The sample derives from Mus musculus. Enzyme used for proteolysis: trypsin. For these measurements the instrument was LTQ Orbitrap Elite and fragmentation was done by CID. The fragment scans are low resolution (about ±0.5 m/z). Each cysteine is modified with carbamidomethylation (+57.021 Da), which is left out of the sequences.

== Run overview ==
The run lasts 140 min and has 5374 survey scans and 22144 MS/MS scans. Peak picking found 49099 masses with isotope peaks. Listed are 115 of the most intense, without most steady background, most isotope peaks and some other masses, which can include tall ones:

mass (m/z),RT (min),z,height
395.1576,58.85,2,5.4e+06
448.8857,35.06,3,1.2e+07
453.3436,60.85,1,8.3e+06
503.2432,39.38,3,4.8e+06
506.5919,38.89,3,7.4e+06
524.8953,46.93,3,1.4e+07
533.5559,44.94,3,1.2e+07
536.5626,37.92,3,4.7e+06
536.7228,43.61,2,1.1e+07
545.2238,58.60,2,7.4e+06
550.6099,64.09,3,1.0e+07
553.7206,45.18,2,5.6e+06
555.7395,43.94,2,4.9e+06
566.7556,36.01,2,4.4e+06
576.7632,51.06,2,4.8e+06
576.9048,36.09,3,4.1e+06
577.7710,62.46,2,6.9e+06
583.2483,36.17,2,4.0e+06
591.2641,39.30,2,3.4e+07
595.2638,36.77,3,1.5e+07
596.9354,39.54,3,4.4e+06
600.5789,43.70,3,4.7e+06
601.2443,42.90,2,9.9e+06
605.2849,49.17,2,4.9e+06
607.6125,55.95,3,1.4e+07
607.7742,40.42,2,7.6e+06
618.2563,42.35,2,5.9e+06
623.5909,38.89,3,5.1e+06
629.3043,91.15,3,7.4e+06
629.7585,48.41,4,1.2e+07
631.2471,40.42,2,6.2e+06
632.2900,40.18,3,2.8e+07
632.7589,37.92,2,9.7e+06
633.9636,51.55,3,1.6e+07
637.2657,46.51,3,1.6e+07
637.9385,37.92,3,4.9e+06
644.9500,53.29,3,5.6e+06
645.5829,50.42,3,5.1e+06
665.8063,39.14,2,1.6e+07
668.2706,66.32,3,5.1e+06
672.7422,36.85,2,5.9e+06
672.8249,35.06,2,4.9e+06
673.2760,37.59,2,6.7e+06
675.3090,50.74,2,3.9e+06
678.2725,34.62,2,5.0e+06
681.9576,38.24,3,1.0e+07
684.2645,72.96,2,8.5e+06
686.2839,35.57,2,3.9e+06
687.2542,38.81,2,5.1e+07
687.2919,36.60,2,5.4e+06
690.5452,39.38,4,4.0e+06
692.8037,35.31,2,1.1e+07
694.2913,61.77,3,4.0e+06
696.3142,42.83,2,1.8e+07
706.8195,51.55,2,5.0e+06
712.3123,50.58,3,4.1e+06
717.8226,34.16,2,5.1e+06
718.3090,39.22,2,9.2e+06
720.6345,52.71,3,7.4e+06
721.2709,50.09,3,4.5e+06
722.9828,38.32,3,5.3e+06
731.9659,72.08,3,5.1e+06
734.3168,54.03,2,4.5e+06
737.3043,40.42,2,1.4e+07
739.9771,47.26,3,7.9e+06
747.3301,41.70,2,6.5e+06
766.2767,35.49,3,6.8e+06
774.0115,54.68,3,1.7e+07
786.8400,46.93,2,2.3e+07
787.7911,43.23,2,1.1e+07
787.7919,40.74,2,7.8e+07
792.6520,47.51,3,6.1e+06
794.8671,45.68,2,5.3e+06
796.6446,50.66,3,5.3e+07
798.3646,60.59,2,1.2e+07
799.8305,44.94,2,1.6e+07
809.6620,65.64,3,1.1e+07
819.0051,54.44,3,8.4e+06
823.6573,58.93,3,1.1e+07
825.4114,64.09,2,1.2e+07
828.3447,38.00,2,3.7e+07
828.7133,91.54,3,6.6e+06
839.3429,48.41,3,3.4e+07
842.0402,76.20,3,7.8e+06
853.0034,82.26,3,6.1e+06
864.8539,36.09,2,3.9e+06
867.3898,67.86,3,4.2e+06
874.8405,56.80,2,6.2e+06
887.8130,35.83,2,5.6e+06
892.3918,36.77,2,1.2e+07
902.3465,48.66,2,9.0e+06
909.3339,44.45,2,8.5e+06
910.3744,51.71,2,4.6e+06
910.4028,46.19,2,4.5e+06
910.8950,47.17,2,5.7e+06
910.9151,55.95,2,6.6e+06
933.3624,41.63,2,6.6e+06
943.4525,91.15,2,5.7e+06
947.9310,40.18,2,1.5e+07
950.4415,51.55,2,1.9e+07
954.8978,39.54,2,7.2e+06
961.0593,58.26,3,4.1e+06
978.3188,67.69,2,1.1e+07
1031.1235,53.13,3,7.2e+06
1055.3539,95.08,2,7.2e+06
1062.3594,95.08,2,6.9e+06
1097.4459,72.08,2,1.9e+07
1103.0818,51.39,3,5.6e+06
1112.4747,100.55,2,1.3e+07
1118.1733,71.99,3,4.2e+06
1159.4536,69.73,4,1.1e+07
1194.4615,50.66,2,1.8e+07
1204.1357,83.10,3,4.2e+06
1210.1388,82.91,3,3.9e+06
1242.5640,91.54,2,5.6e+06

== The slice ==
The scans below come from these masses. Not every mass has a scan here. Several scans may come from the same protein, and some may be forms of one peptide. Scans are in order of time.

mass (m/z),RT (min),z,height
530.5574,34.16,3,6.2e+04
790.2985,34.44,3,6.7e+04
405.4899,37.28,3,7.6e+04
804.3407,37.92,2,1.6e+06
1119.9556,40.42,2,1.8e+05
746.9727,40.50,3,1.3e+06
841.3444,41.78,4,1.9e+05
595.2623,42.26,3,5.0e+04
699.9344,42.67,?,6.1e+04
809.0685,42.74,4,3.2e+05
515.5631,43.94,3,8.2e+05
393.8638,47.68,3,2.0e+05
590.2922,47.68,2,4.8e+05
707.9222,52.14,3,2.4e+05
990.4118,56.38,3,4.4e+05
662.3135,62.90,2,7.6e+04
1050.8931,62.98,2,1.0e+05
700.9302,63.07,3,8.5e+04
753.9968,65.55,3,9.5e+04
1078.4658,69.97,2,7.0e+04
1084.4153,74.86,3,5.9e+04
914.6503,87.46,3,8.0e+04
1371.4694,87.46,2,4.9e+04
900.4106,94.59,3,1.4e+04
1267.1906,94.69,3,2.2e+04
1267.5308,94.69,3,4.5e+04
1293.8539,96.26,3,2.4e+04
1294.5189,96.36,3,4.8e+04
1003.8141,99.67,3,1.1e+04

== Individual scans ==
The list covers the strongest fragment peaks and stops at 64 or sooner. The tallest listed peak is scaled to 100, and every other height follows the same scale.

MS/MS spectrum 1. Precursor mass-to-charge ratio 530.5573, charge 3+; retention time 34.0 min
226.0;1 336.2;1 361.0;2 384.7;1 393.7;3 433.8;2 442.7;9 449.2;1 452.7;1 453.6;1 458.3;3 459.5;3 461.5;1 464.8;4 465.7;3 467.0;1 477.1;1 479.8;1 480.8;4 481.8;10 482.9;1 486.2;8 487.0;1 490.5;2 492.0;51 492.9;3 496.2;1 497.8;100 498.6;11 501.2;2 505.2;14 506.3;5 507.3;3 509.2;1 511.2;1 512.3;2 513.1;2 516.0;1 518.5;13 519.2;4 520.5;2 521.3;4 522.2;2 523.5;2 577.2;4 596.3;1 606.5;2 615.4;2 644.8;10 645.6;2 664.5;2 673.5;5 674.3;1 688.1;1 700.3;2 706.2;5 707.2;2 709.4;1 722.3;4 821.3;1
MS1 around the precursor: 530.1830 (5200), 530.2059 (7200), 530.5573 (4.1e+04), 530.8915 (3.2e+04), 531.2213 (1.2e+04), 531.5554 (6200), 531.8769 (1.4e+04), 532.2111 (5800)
Putative peptide: DKKES(ph)TDESEVDK
P(correct): 0.65
Lower-ranked matches: DKKEST(ph)DESEVDK (confidence 0.30)
Positional isomers that this scan does not fully resolve.
Explained peaks, taking the likeliest candidate:
577.2 → y5
706.2 → y6
492.0 → y12+++
501.2 → b4
442.7 → b7++
722.3 → b12++
393.7 → b7-H3PO4++
458.3 → b8-H3PO4++
673.5 → b12-H3PO4++
497.8 → p-H3PO4+++
707.2 → y6 13C

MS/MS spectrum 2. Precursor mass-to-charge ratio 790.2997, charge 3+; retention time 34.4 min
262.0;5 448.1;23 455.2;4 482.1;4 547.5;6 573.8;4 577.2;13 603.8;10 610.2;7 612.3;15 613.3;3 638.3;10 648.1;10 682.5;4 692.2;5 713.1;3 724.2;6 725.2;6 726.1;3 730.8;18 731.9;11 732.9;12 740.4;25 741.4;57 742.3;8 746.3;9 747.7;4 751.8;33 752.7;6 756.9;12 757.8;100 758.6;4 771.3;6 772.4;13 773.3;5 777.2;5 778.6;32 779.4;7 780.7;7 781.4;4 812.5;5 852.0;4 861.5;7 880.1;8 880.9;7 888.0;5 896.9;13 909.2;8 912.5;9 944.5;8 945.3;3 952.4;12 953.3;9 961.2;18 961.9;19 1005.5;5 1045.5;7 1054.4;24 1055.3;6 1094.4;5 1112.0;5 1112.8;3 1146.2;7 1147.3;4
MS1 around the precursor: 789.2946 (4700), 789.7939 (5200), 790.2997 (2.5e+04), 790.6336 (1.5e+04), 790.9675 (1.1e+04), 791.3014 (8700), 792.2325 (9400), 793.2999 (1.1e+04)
Putative peptide: HQSEQGNQGQESDS(ph)EAEGEDK
P(correct): 0.70
Lower-ranked matches: HQSEQGNQGQES(ph)DSEAEGEDK (confidence 0.30)
Positional isomers that this scan does not fully resolve.
Explained peaks, taking the likeliest candidate:
262.0 → y2
448.1 → y4
577.2 → y5
648.1 → y6
777.2 → y7
1146.2 → y10
573.8 → y10++
638.3 → y11++
730.8 → y13++
852.0 → y15++
880.1 → y16++
482.1 → b4
610.2 → b5
781.4 → b7
909.2 → b8
455.2 → b8++
1094.4 → b10
612.3 → b11++
713.1 → b13++
861.5 → b15++
896.9 → b16++
1054.4 → b19++
1112.0 → b20++
747.7 → b14-H3PO4++
812.5 → b15-H3PO4++
912.5 → b17-H3PO4++
952.4 → b17-H2O++
1005.5 → b19-H3PO4++
944.5 → y17++ or y8
961.2 → y9-H3PO4 or b17++
757.8 → p-H3PO4+++
1147.3 → y10 13C

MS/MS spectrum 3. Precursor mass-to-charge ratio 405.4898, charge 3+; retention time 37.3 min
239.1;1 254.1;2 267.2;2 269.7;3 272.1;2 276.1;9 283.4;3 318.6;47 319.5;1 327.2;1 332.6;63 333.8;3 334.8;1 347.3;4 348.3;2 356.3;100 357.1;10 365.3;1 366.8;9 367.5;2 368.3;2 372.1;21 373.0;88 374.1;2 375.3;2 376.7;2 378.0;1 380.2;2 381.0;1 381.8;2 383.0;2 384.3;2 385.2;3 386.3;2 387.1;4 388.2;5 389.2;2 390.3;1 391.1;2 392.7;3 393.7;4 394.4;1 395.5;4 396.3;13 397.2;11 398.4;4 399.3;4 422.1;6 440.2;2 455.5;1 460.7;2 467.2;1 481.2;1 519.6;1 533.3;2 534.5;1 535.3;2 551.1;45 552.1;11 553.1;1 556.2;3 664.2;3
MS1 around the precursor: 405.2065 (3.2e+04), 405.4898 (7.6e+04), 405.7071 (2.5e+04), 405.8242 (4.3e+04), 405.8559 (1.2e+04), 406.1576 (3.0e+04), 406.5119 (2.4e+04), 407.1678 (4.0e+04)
Putative peptide: HYS(ph)PVECDK
P(correct): 0.65
Lower-ranked matches: HY(ph)SPVECDK (confidence 0.25)
Positional isomers that this scan does not fully resolve.
Explained peaks, taking the likeliest candidate:
422.1 → y3
551.1 → y4
276.1 → y4++
664.2 → b5
332.6 → b5++
373.0 → p-H3PO4+++
552.1 → y4 13C

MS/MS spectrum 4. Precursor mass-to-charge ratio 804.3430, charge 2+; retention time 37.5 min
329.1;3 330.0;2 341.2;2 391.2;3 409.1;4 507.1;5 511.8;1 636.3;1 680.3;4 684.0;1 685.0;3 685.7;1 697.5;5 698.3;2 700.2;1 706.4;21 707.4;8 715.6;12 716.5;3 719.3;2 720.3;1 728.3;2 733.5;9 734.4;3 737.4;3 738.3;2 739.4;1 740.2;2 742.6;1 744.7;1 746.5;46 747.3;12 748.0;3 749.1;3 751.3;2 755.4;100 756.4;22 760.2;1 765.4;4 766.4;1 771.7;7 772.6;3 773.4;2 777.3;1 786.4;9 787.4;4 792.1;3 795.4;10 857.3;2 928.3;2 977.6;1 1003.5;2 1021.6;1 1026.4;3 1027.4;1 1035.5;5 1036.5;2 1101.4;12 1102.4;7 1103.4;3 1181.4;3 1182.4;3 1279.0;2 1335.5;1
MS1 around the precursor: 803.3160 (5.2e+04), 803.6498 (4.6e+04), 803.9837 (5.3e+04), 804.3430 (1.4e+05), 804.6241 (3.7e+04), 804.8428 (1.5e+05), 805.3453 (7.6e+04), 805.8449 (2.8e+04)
Putative peptide: THTS(ph)PPRAPSS(ph)PGR
P(correct): 0.65
Lower-ranked matches: THTS(ph)PPRAPS(ph)SPGR (confidence 0.10); THT(ph)SPPRAPSS(ph)PGR (confidence 0.10)
Positional isomers that this scan does not fully resolve.
Explained peaks, taking the likeliest candidate:
329.1 → y3
680.3 → y6
751.3 → y7
1101.4 → y10
507.1 → b4
857.3 → b7
1003.5 → y10-H3PO4
409.1 → b4-H3PO4
1181.4 → b11-H3PO4
1335.5 → b13-H3PO4
755.4 → p-H3PO4++
795.4 → p-H2O++
1102.4 → y10 13C
1182.4 → b11-H3PO4 13C

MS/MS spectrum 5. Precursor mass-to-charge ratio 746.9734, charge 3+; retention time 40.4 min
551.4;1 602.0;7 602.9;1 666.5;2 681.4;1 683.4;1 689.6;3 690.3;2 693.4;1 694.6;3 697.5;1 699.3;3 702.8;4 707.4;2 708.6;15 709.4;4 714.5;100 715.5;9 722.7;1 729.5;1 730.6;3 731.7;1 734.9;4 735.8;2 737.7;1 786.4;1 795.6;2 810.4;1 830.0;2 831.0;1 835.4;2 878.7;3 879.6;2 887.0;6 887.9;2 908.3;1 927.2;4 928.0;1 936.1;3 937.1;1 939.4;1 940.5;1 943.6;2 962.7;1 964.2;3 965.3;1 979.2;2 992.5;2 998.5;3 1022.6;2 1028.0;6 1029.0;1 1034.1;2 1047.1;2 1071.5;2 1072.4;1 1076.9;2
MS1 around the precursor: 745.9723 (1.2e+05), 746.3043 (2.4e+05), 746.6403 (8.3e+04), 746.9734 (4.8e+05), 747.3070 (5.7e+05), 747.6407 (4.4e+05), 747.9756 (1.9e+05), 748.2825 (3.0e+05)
Putative peptide: PSALNS(ph)EEETHEQSTEQDK
P(correct): 0.95
Lower-ranked matches: n/a
Explained peaks:
707.4 → y6
602.0 → y10++
936.1 → y15++
992.5 → y16++
1028.0 → y17++
1071.5 → y18++
702.8 → b12++
887.0 → y15-H3PO4++
979.2 → y17-H3PO4++
708.6 → y18-H2O+++
714.5 → p-H3PO4+++

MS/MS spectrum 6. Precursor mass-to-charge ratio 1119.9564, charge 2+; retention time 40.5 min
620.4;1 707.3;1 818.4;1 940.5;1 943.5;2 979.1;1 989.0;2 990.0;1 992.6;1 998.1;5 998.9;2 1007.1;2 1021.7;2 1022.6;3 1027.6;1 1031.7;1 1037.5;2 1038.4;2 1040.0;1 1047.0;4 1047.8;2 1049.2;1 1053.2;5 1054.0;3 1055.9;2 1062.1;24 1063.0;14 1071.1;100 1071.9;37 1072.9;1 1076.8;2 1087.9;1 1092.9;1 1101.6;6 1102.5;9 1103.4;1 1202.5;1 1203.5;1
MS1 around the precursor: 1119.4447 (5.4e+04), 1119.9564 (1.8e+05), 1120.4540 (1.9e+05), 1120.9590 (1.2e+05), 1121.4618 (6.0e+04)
Putative peptide: PSALNS(ph)EEETHEQSTEQDK
P(correct): 0.90
Lower-ranked matches: n/a
Explained peaks:
1101.6 → y9
1047.0 → b18++
1022.6 → y18-H3PO4++
998.1 → b18-H3PO4++
1071.1 → p-H3PO4++

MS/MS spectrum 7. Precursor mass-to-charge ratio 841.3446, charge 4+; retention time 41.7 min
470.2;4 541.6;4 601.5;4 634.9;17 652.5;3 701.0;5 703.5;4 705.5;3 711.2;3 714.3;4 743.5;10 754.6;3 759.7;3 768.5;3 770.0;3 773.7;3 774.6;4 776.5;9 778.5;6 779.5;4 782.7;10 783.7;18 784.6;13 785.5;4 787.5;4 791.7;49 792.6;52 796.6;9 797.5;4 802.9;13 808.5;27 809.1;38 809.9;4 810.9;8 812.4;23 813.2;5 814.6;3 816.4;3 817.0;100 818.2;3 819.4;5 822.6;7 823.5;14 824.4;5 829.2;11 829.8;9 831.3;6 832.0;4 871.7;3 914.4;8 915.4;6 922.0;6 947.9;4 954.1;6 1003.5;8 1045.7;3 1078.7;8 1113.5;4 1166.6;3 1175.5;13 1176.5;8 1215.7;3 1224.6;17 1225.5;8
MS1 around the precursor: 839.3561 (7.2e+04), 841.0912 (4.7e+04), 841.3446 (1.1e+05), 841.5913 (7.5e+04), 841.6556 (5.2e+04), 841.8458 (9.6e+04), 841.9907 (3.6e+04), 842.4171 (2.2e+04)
Putative peptide: KAESSPNAEPSDEGNSREHS(ph)AGSCTNFQCK selected as M+1
P(correct): 0.20
Lower-ranked matches: KAESSPNAEPSDEGNSREHSAGS(ph)CTNFQCK selected as M+1 (confidence 0.15); KAESSPNAEPSDEGNS(ph)REHSAGSCTNFQCK selected as M+1 (confidence 0.10); KAESSPNAEPS(ph)DEGNSREHSAGSCTNFQCK selected as M+1 (confidence 0.10)
Positional isomers that this scan does not fully resolve.
Explained peaks, taking the likeliest candidate:
1224.6 → y21++
1078.7 → y29+++
714.3 → b7
914.4 → b9
1175.5 → y21-H3PO4++
791.7 → b16-H2O++
817.0 → p-H3PO4++++
915.4 → b9 13C

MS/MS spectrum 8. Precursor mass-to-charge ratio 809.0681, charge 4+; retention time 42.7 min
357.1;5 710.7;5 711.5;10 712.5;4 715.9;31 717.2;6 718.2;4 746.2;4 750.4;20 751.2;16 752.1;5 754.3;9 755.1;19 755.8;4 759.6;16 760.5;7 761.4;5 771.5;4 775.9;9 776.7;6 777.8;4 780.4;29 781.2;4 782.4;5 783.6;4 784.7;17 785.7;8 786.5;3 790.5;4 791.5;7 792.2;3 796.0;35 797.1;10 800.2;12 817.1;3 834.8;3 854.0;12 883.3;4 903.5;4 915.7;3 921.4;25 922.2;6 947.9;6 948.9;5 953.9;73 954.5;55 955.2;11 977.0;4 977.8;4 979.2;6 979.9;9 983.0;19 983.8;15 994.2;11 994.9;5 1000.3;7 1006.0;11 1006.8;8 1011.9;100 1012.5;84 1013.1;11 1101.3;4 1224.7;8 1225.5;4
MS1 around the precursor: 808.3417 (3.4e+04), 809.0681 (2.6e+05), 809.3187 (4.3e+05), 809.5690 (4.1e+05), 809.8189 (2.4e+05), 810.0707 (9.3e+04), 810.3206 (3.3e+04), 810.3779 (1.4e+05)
Putative peptide: AESSPNAEPSDEGNSREHS(ph)AGSCTNFQCK
P(correct): 0.40
Lower-ranked matches: AESSPNAEPSDEGNSREHSAGS(ph)CTNFQCK (confidence 0.15); AESSPNAEPS(ph)DEGNSREHSAGSCTNFQCK (confidence 0.10); AESSPNAEPSDEGNS(ph)REHSAGSCTNFQCK (confidence 0.10)
Positional isomers that this scan does not fully resolve.
Explained peaks, taking the likeliest candidate:
1101.3 → y9
1224.7 → y21++
953.9 → y25+++
1011.9 → y27+++
883.3 → b9
357.1 → b4-H2O
780.4 → y6-NH3 or b23-H3PO4+++
921.4 → y24+++ or y25-H3PO4+++

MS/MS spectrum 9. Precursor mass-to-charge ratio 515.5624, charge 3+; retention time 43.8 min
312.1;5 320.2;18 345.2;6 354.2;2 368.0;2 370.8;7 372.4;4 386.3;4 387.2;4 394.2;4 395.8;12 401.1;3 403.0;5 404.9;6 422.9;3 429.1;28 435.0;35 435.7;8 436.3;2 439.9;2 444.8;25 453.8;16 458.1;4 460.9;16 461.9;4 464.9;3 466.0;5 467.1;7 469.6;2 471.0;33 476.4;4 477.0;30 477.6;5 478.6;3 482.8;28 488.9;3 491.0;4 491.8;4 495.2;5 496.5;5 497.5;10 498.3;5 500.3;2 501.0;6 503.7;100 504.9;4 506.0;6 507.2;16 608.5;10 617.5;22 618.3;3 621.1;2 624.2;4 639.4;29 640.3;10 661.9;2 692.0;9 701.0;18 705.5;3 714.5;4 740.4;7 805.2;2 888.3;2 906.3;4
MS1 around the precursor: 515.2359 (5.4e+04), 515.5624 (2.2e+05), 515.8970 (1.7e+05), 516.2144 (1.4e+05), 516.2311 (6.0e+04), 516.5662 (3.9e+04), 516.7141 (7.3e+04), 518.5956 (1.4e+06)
Putative peptide: GSS(ph)PTHSATPVHTSV
P(correct): 0.80
Lower-ranked matches: GS(ph)SPTHSATPVHTSV (confidence 0.05)
Positional isomers that this scan does not fully resolve.
Explained peaks, taking the likeliest candidate:
639.4 → y6
320.2 → y6++
740.4 → y7
617.5 → y12++
701.0 → y13++
312.1 → b3
805.2 → b8
906.3 → b9
453.8 → b9++
608.5 → y12-H2O++
692.0 → y13-H2O++
435.0 → y13-H3PO4+++
354.2 → b8-H3PO4++
404.9 → b9-H3PO4++
444.8 → b9-H2O++
640.3 → y6 13C

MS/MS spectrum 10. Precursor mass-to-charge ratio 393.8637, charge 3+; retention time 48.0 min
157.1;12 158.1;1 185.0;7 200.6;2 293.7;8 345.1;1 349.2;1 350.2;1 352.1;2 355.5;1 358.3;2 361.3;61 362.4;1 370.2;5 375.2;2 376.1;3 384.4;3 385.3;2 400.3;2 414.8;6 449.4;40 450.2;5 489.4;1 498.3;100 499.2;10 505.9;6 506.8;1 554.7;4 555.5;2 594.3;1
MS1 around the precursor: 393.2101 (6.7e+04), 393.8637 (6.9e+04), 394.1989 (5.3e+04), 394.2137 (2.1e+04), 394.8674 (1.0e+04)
Putative peptide: AIS(ph)LEGEPRK
P(correct): 0.99
Lower-ranked matches: n/a
Explained peaks:
293.7 → y5++
358.3 → y6++
414.8 → y7++
498.3 → y8++
554.7 → y9++
185.0 → b2
449.4 → y8-H3PO4++
505.9 → y9-H3PO4++
157.1 → a2
361.3 → p-H3PO4+++

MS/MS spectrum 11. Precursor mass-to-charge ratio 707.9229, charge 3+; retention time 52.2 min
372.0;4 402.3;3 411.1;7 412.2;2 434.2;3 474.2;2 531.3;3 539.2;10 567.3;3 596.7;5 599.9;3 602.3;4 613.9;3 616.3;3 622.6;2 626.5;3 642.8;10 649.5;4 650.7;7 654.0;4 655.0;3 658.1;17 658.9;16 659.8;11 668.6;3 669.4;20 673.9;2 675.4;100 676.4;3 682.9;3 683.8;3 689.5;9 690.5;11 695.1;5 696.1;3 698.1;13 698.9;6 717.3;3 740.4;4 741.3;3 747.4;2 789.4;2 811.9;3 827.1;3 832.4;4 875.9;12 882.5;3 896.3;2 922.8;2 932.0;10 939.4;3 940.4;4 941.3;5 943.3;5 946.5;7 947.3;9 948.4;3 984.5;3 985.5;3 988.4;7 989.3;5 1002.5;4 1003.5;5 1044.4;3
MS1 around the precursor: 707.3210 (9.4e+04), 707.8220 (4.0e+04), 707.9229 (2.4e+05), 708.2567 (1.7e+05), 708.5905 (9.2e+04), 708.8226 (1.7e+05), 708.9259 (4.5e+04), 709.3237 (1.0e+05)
Putative peptide: DQQPS(ph)GS(ph)EGEDDDAEAALK
P(correct): 0.99
Lower-ranked matches: n/a
Explained peaks:
402.3 → y4
531.3 → y5
602.3 → y6
717.3 → y7
832.4 → y8
947.3 → y9
875.9 → y16++
372.0 → b3
932.0 → b17++
539.2 → b10-H3PO4++ or y10++
675.4 → p-H3PO4+++

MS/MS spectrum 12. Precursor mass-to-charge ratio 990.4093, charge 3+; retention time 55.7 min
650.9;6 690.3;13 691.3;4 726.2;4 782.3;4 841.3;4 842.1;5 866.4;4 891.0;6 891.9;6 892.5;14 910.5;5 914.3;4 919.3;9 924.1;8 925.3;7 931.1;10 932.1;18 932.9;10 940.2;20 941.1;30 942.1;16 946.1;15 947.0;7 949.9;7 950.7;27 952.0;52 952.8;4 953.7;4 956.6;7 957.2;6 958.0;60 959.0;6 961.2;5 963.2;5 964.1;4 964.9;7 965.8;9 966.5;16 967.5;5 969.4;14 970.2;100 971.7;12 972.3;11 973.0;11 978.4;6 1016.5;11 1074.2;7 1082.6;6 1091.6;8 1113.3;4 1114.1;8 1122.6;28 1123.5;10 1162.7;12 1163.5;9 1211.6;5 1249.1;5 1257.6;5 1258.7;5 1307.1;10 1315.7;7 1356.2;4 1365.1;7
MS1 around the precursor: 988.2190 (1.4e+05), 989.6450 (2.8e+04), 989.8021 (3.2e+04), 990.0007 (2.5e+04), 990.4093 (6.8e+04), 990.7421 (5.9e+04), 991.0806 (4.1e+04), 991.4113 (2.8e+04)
Putative peptide: LQDS(ph)SDPDTGSEEEVSSRLS(ph)PPHSPR
P(correct): 0.30
Lower-ranked matches: LQDSS(ph)DPDTGSEEEVSSRLS(ph)PPHSPR (confidence 0.20); LQDS(ph)SDPDTGSEEEVSS(ph)RLSPPHSPR (confidence 0.05); LQDS(ph)SDPDTGSEEEVS(ph)SRLSPPHSPR (confidence 0.05)
Positional isomers that this scan does not fully resolve.
Explained peaks, taking the likeliest candidate:
690.3 → y6
970.2 → y8
965.8 → y17++
1016.5 → y18++
1122.6 → y20++
1307.1 → y23++
726.2 → b6
1315.7 → y24-H3PO4++
1091.6 → b20-H3PO4++
958.0 → p-H3PO4+++
691.3 → y6 13C

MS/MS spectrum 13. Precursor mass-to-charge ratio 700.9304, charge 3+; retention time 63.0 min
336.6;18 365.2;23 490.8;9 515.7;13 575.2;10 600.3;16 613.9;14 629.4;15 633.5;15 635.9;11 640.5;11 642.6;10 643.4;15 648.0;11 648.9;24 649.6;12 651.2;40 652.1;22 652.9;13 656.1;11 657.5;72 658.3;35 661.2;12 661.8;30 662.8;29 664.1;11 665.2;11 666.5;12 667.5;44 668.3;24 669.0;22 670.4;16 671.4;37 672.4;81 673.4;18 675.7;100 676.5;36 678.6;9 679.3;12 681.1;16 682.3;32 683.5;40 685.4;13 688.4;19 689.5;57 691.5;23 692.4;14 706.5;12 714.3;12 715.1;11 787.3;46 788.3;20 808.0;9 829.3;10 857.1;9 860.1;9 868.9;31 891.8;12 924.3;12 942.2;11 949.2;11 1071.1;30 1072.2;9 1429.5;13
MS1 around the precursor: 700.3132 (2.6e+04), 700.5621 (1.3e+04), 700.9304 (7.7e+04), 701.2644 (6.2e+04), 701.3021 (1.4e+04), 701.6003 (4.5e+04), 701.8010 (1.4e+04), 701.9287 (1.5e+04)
Putative peptide: WDS(ph)DNDEENEDPPISMK
P(correct): 0.99
Lower-ranked matches: n/a
Explained peaks:
365.2 → y3
575.2 → y5
672.4 → y6
336.6 → y6++
787.3 → y7
515.7 → y9++
942.2 → b7
1071.1 → b8
657.5 → b10++
1429.5 → b11
868.9 → b14++
808.0 → y14-H2O++
600.3 → b5-H3PO4
681.1 → b5-NH3
924.3 → b7-H2O
666.5 → b11-H3PO4++
673.4 → y6 13C
788.3 → y7 13C
1072.2 → b8 13C

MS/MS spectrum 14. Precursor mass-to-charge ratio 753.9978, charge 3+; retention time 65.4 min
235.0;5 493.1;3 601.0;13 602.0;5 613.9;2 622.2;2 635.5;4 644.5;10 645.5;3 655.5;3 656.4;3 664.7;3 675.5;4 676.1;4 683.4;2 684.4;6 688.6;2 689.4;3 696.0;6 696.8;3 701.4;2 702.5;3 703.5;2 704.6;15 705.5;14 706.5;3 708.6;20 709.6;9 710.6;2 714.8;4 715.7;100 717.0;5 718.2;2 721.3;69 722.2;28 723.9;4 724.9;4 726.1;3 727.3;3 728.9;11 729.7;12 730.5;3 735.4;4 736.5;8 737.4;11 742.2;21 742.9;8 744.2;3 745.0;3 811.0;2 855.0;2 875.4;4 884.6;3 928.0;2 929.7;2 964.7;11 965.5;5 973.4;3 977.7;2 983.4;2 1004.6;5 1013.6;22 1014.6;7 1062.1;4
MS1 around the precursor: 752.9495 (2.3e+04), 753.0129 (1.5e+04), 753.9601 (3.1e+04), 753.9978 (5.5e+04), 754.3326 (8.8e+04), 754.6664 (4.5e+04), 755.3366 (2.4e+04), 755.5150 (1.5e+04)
Putative peptide: HPS(ph)IETLDSPTGSHVEWCK
P(correct): 0.45
Lower-ranked matches: HPSIETLDS(ph)PTGSHVEWCK (confidence 0.35); HPSIET(ph)LDSPTGSHVEWCK (confidence 0.15)
Positional isomers that this scan does not fully resolve.
Explained peaks, taking the likeliest candidate:
493.1 → y3
622.2 → y4
601.0 → y10++
644.5 → y11++
1013.6 → y17++
1062.1 → y18++
708.6 → y18+++
235.0 → b2
973.4 → b8
884.6 → b16++
977.7 → b17++
964.7 → y17-H3PO4++
727.3 → b6-H2O

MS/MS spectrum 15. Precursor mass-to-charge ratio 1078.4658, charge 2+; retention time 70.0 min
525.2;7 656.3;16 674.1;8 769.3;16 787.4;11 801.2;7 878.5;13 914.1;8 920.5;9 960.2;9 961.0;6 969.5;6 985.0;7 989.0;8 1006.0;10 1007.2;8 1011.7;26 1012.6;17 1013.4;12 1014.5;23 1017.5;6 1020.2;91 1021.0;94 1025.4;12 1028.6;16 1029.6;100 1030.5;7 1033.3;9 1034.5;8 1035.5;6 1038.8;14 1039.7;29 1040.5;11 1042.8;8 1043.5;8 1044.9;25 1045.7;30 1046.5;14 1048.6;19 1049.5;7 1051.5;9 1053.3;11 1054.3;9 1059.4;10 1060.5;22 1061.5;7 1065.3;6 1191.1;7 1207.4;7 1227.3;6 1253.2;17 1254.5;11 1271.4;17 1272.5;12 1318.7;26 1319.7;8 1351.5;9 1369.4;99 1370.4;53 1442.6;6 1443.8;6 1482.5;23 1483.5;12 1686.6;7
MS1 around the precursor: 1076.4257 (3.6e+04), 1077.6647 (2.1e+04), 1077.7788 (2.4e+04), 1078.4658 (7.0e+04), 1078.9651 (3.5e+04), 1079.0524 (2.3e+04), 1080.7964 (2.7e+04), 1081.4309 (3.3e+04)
Putative peptide: ISEASWLPEEHYSSS(ph)PEK
P(correct): 0.50
Lower-ranked matches: ISEASWLPEEHYS(ph)SSPEK (confidence 0.20); ISEASWLPEEHYSS(ph)SPEK (confidence 0.20)
Positional isomers that this scan does not fully resolve.
Explained peaks, taking the likeliest candidate:
1014.5 → y8
1369.4 → y11
1482.5 → y12
878.5 → y14++
914.1 → y15++
674.1 → b6
787.4 → b7
1442.6 → b12
1254.5 → y10-H2O
1271.4 → y11-H3PO4
1351.5 → y11-H2O
969.5 → y16-H2O++
656.3 → b6-H2O
769.3 → b7-H2O
1029.6 → p-H3PO4++
1370.4 → y11 13C
1443.8 → b12 13C
1483.5 → y12 13C

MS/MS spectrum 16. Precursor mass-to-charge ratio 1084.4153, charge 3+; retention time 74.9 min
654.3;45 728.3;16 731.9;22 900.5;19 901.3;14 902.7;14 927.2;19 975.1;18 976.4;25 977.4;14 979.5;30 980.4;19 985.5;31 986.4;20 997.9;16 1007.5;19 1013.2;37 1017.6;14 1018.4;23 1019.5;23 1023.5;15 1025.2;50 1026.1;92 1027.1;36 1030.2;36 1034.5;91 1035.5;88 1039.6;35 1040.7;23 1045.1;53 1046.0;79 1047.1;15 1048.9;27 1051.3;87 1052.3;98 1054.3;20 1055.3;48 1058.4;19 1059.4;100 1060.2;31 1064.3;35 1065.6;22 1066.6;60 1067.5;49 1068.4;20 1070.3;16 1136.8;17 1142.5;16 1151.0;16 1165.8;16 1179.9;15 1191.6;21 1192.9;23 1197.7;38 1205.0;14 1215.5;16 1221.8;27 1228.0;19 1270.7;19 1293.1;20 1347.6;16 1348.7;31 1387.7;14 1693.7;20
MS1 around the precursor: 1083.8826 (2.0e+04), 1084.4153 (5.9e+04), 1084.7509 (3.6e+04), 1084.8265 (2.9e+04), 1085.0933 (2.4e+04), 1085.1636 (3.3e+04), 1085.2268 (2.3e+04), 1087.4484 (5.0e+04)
Putative peptide: S(ph)MESDPEDFSDETNTETLYGTS(ph)PPSTPR selected as M+1
P(correct): 0.40
Lower-ranked matches: SMES(ph)DPEDFSDETNTETLYGTS(ph)PPSTPR selected as M+1 (confidence 0.25); S(ph)MESDPEDFSDETN(deam)TETLYGTS(ph)PPSTPR (confidence 0.10); SMESDPEDFS(ph)DETNTETLYGTS(ph)PPSTPR selected as M+1 (confidence 0.05)
Explained peaks, taking the likeliest candidate:
654.3 → y6
979.5 → y9
1142.5 → y10
1023.5 → y18++
1055.3 → b18++
1136.8 → b19++
1215.5 → b21++
1347.6 → b23++
1387.7 → y13-H3PO4
1046.0 → b18-H2O++
1051.3 → p-H3PO4+++
980.4 → y9 13C

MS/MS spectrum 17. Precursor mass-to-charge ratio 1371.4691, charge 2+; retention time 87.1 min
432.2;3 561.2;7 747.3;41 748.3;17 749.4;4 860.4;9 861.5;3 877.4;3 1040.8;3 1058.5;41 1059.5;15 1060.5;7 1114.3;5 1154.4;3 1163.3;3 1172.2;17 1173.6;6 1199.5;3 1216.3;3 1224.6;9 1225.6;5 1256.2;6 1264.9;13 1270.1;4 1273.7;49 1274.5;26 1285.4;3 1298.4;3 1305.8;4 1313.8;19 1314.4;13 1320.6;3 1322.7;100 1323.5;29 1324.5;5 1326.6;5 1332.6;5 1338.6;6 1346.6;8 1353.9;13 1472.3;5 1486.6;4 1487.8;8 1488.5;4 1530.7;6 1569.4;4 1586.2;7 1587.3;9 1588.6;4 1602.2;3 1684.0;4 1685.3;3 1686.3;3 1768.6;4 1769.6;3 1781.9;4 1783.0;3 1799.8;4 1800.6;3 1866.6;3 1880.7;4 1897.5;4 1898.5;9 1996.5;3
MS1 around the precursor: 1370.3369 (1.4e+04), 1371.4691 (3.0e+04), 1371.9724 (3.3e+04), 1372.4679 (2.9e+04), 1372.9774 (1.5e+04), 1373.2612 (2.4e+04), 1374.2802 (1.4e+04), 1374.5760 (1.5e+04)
Putative peptide: GDEDFQS(ph)DS(ph)DS(ph)FNPTLWEEQR
P(correct): 0.90
Lower-ranked matches: n/a
Explained peaks:
432.2 → y3
561.2 → y4
747.3 → y5
860.4 → y6
1058.5 → y8
1486.6 → y11
1768.6 → y13
1163.3 → y17++
1285.4 → y19++
1256.2 → b10
1866.6 → y14-NH3
1040.8 → y16-H3PO4++
1114.3 → y17-H3PO4++
1172.2 → y18-H3PO4++
1472.3 → b12-H3PO4
1586.2 → b13-H3PO4
1897.5 → b16-H3PO4
1322.7 → p-H3PO4++
748.3 → y5 13C
861.5 → y6 13C
1059.5 → y8 13C
1769.6 → y13 13C

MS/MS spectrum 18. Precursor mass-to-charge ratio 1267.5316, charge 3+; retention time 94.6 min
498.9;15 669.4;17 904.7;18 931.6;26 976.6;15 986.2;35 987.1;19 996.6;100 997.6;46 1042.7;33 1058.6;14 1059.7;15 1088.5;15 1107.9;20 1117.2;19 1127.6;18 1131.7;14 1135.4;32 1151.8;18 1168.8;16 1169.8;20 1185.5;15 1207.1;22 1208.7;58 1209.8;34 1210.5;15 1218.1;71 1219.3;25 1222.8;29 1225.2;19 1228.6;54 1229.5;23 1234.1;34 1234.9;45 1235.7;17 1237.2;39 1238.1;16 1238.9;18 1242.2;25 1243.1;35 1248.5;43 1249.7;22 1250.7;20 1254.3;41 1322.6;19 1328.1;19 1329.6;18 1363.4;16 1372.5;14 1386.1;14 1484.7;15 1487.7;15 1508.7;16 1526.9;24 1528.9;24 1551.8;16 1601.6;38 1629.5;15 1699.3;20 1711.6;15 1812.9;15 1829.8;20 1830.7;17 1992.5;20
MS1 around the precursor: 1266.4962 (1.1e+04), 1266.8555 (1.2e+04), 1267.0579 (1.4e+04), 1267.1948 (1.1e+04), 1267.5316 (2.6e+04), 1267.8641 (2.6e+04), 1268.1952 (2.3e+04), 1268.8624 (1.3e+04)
Putative peptide: DNPAFS(ph)MLNDSDDDVIYGSDYEEMPLQNGQAIR selected as M+1
P(correct): 0.55
Lower-ranked matches: DNPAFS(ph)MLN(deam)DSDDDVIYGSDYEEMPLQNGQAIR (confidence 0.15); DN(deam)PAFS(ph)MLNDSDDDVIYGSDYEEMPLQNGQAIR (confidence 0.10); DNPAFSMLNDS(ph)DDDVIYGSDYEEMPLQNGQAIR selected as M+1 (confidence 0.10)
Explained peaks, taking the likeliest candidate:
996.6 → y9
498.9 → y9++
1127.6 → y10
904.7 → y16++
986.2 → y17++
1042.7 → y18++
1207.1 → y21++
1185.5 → b10
1829.8 → b16
1254.3 → b11-H2O
976.6 → b18-H3PO4++
1328.1 → b23-H2O++
1234.9 → p-H3PO4+++
997.6 → y9 13C
1830.7 → b16 13C

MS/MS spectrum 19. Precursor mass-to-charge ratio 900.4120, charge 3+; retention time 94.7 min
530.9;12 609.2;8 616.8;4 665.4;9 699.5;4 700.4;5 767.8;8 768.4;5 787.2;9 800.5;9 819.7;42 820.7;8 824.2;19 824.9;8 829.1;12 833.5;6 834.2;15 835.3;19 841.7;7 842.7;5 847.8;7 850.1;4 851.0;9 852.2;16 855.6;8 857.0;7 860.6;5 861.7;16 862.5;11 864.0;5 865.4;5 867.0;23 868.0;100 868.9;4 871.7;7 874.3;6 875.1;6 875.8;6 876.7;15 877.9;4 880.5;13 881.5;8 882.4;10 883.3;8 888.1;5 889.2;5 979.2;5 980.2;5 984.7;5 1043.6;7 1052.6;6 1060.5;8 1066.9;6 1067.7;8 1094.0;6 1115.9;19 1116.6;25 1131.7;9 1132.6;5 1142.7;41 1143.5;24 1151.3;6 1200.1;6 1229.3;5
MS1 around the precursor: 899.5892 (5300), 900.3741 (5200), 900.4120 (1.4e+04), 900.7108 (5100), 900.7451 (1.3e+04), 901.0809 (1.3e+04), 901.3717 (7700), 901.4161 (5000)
Putative peptide: GSVGPAPS(ph)LS(ph)ELDLRPPS(ph)PINLSR
P(correct): 0.85
Lower-ranked matches: GSVGPAPS(ph)LS(ph)ELDLRPPSPINLS(ph)R (confidence 0.05)
Positional isomers that this scan does not fully resolve.
Explained peaks, taking the likeliest candidate:
699.5 → y6
1060.5 → y9
530.9 → y9++
665.4 → y11++
1115.9 → y18++
1200.1 → y20++
800.5 → y20+++
768.4 → y7-H3PO4
865.4 → y8-H3PO4
1142.7 → b11 or y19-H2O++
868.0 → p-H3PO4+++

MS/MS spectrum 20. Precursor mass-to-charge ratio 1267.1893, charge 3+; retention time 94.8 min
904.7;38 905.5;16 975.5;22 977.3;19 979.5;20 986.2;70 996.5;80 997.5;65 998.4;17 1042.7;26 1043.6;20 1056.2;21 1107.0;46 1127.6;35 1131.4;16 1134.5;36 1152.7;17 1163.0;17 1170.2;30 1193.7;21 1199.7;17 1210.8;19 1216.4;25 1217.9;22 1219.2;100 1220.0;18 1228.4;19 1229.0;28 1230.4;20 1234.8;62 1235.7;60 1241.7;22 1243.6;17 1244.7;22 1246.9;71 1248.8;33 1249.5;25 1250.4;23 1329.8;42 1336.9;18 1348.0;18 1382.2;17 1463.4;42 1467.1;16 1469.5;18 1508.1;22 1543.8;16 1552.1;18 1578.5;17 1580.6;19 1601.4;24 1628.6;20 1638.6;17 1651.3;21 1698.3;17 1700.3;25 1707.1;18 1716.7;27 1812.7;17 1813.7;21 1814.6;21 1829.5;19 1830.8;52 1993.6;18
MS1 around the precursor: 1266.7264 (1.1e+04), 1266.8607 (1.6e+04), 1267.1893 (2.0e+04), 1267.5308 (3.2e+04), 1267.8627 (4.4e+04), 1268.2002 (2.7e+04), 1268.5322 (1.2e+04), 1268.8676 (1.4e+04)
Putative peptide: DNPAFS(ph)MLNDSDDDVIYGSDYEEMPLQNGQAIR
P(correct): 0.30
Lower-ranked matches: DNPAFSMLNDS(ph)DDDVIYGSDYEEMPLQNGQAIR (confidence 0.25)
Positional isomers that this scan does not fully resolve.
Explained peaks, taking the likeliest candidate:
996.5 → y9
1127.6 → y10
904.7 → y16++
986.2 → y17++
1042.7 → y18++
1716.7 → b15
1829.5 → b16
1336.9 → b23++
1508.1 → b26++
1813.7 → b32++
979.5 → y9-NH3
1628.6 → b28++ or y28++
1234.8 → p-H3PO4+++
997.5 → y9 13C

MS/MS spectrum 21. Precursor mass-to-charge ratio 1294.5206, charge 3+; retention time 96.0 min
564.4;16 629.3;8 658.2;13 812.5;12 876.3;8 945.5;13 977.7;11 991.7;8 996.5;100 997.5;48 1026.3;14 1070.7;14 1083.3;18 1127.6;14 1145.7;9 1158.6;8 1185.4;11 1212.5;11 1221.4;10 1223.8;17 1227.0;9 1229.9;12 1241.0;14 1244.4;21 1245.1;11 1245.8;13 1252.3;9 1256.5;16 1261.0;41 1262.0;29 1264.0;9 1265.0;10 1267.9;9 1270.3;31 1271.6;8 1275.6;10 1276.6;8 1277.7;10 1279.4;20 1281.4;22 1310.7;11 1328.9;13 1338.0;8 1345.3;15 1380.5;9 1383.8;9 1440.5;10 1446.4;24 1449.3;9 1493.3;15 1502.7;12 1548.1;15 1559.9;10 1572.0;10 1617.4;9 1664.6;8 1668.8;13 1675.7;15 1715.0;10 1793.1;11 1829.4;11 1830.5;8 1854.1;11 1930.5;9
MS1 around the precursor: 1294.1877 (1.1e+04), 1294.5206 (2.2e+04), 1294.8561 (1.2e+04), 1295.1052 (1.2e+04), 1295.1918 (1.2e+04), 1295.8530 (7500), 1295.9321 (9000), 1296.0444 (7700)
Putative peptide: DNPAFS(ph)MLNDSDDDVIYGS(ph)DYEEMPLQNGQAIR selected as M+2
P(correct): 0.25
Lower-ranked matches: DNPAFSMLNDS(ph)DDDVIYGS(ph)DYEEMPLQNGQAIR selected as M+2 (confidence 0.15); DNPAFS(ph)MLNDSDDDVIYGSDY(ph)EEMPLQNGQAIR selected as M+2 (confidence 0.10); DNPAFS(ph)MLNDSDDDVIY(ph)GSDYEEMPLQNGQAIR selected as M+2 (confidence 0.10)
Positional isomers that this scan does not fully resolve.
Explained peaks, taking the likeliest candidate:
658.2 → y6
996.5 → y9
1127.6 → y10
564.4 → y10++
1256.5 → y11
1026.3 → y17++
1185.4 → b10
1502.7 → b13
1617.4 → b14
1548.1 → b26++
1244.4 → a11
1261.0 → p-H3PO4+++
997.5 → y9 13C

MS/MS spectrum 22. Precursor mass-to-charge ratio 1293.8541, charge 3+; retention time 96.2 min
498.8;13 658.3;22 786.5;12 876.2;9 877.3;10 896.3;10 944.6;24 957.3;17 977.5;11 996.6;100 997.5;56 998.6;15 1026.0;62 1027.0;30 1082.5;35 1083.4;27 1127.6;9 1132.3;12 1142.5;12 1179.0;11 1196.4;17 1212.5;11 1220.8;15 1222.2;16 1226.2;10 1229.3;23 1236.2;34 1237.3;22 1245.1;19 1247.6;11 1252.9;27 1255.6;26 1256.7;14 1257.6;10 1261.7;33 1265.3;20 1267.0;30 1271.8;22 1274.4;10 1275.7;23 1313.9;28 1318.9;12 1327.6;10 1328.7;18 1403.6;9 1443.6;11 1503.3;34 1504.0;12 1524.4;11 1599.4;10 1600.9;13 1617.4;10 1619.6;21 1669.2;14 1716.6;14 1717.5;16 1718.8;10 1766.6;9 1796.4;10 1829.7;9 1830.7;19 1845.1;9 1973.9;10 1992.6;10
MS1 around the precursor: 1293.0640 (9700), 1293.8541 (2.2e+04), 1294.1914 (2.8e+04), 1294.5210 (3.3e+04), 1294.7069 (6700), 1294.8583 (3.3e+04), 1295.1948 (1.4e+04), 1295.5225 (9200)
Putative peptide: DNPAFS(ph)MLNDSDDDVIYGS(ph)DYEEMPLQNGQAIR
P(correct): 0.35
Lower-ranked matches: DNPAFSMLNDS(ph)DDDVIYGS(ph)DYEEMPLQNGQAIR (confidence 0.35); DNPAFSMLNDS(ph)DDDVIYGSDY(ph)EEMPLQNGQAIR (confidence 0.10); DNPAFS(ph)MLNDSDDDVIYGSDY(ph)EEMPLQNGQAIR (confidence 0.05)
Positional isomers that this scan does not fully resolve.
Explained peaks, taking the likeliest candidate:
658.3 → y6
786.5 → y7
996.6 → y9
498.8 → y9++
1127.6 → y10
1830.7 → y15
944.6 → y16++
1026.0 → y17++
1082.5 → y18++
1132.3 → y19++
1617.4 → b14
1716.6 → b15
1829.7 → b16
1992.6 → b17
1599.4 → b14-H2O
1619.6 → b28-H3PO4++ or y28-H3PO4++
1261.7 → p-H3PO4+++
997.5 → y9 13C
1717.5 → b15 13C

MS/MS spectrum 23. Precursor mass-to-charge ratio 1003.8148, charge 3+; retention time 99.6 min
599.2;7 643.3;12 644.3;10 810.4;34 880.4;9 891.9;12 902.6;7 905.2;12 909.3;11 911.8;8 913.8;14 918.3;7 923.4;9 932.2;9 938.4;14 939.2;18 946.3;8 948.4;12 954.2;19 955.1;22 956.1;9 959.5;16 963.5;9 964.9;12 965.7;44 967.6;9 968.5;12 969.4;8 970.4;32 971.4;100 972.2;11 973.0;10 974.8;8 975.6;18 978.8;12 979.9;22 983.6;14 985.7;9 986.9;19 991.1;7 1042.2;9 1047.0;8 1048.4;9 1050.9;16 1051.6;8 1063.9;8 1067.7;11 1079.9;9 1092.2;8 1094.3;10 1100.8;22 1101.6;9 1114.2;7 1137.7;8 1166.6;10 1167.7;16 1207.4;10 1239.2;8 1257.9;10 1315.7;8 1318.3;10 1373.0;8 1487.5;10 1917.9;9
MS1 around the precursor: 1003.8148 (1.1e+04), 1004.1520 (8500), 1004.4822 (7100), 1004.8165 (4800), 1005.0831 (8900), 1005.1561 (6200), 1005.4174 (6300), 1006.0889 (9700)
Putative peptide: VAQVTGETPIAVMGEFGDLNAVS(ph)PGNLDK
P(correct): 0.90
Lower-ranked matches: n/a
Explained peaks:
643.3 → y6
810.4 → y7
909.3 → y8
1094.3 → y10
1067.7 → b11
1166.6 → b12
1050.9 → b21++
1100.8 → b22++
1318.3 → b26++
1114.2 → y22-H3PO4++
1257.9 → y25-H3PO4++
1042.2 → b21-H2O++
1207.4 → y24-H3PO4++ or y11
971.4 → p-H3PO4+++

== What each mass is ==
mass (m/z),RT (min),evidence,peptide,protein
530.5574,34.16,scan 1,DKKES(ph)TDESEVDK (site uncertain),Lrrc7
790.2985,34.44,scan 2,HQSEQGNQGQESDS(ph)EAEGEDK (site uncertain),Sparcl1
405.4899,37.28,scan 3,HYS(ph)PVECDK (site uncertain),Dlg2
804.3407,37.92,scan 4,THTS(ph)PPRAPSS(ph)PGR (site uncertain),Hepacam
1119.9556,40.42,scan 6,PSALNS(ph)EEETHEQSTEQDK,Sparcl1
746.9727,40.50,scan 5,PSALNS(ph)EEETHEQSTEQDK,Sparcl1
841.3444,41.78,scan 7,KAESSPNAEPSDEGNSREHS(ph)AGSCTNFQCK selected as M+1 (only a guess),"Sparcl1, if the peptide is right"
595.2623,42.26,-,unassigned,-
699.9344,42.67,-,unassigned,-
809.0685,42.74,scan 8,AESSPNAEPSDEGNSREHS(ph)AGSCTNFQCK (only a guess),"Sparcl1, if the peptide is right"
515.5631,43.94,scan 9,GSS(ph)PTHSATPVHTSV (site uncertain),Mtmr1
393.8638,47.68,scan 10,AIS(ph)LEGEPRK,Dlg2
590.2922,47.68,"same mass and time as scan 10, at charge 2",AIS(ph)LEGEPRK,Dlg2
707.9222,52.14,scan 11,DQQPS(ph)GS(ph)EGEDDDAEAALK,Thumpd1
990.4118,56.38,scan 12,LQDS(ph)SDPDTGSEEEVSSRLS(ph)PPHSPR (only a guess),"Arhgef2, if the peptide is right"
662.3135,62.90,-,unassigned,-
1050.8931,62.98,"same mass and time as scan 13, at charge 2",WDS(ph)DNDEENEDPPISMK,Dmxl1
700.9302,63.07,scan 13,WDS(ph)DNDEENEDPPISMK,Dmxl1
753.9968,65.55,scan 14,HPS(ph)IETLDSPTGSHVEWCK (site uncertain),Mtmr1
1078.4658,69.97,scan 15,ISEASWLPEEHYSSS(ph)PEK (site uncertain),Dmxl1
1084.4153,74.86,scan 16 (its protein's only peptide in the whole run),S(ph)MESDPEDFSDETNTETLYGTS(ph)PPSTPR selected as M+1 (modification uncertain),Map3k4 (rests on one peptide)
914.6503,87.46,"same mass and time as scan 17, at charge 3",GDEDFQS(ph)DS(ph)DS(ph)FNPTLWEEQR,Lrrc7
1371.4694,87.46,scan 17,GDEDFQS(ph)DS(ph)DS(ph)FNPTLWEEQR,Lrrc7
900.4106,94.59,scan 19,GSVGPAPS(ph)LS(ph)ELDLRPPS(ph)PINLSR (site uncertain),Prrt3
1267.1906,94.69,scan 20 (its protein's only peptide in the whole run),DNPAFS(ph)MLNDSDDDVIYGSDYEEMPLQNGQAIR (only a guess),"Tmem181a, if the peptide is right (rests on one peptide)"
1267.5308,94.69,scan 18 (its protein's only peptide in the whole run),DNPAFS(ph)MLNDSDDDVIYGSDYEEMPLQNGQAIR selected as M+1 (modification uncertain),Tmem181a (rests on one peptide)
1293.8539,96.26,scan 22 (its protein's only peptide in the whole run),DNPAFS(ph)MLNDSDDDVIYGS(ph)DYEEMPLQNGQAIR (site uncertain),Tmem181a (rests on one peptide)
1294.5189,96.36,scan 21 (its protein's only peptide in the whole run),DNPAFS(ph)MLNDSDDDVIYGS(ph)DYEEMPLQNGQAIR selected as M+2 (only a guess),"Tmem181a, if the peptide is right (rests on one peptide)"
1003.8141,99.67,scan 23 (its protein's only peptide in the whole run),VAQVTGETPIAVMGEFGDLNAVS(ph)PGNLDK,Rfx3 (rests on one peptide)

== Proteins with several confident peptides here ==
- Scans 1 and 17: 2 peptides of Leucine-rich repeat-containing protein 7 (Lrrc7, Q80TE7). These scans cover residues 433-453 and 662-674 of its 1490 residues.
- Scans 2, 5 and 6: 2 peptides of SPARC-like protein 1 (Sparcl1, P70663). These scans cover residues 65-83 and 259-279 of its 650 residues. Scans 7 and 8 may belong here too.
- Scans 3 and 10: 2 peptides of Disks large homolog 2 (Dlg2, Q91XM9). These scans cover residues 363-371 and 412-421 of its 852 residues.
- Scans 9 and 14: 2 peptides of Phosphatidylinositol-3-phosphate phosphatase MTMR1 (Mtmr1, Q9Z2C4). These scans cover residues 45-63 and 655-669 of its 669 residues.
- Scans 13 and 15: 2 peptides of DmX-like protein 1 (Dmxl1, Q6PNC0). These scans cover residues 902-919 and 1963-1979 of its 3013 residues.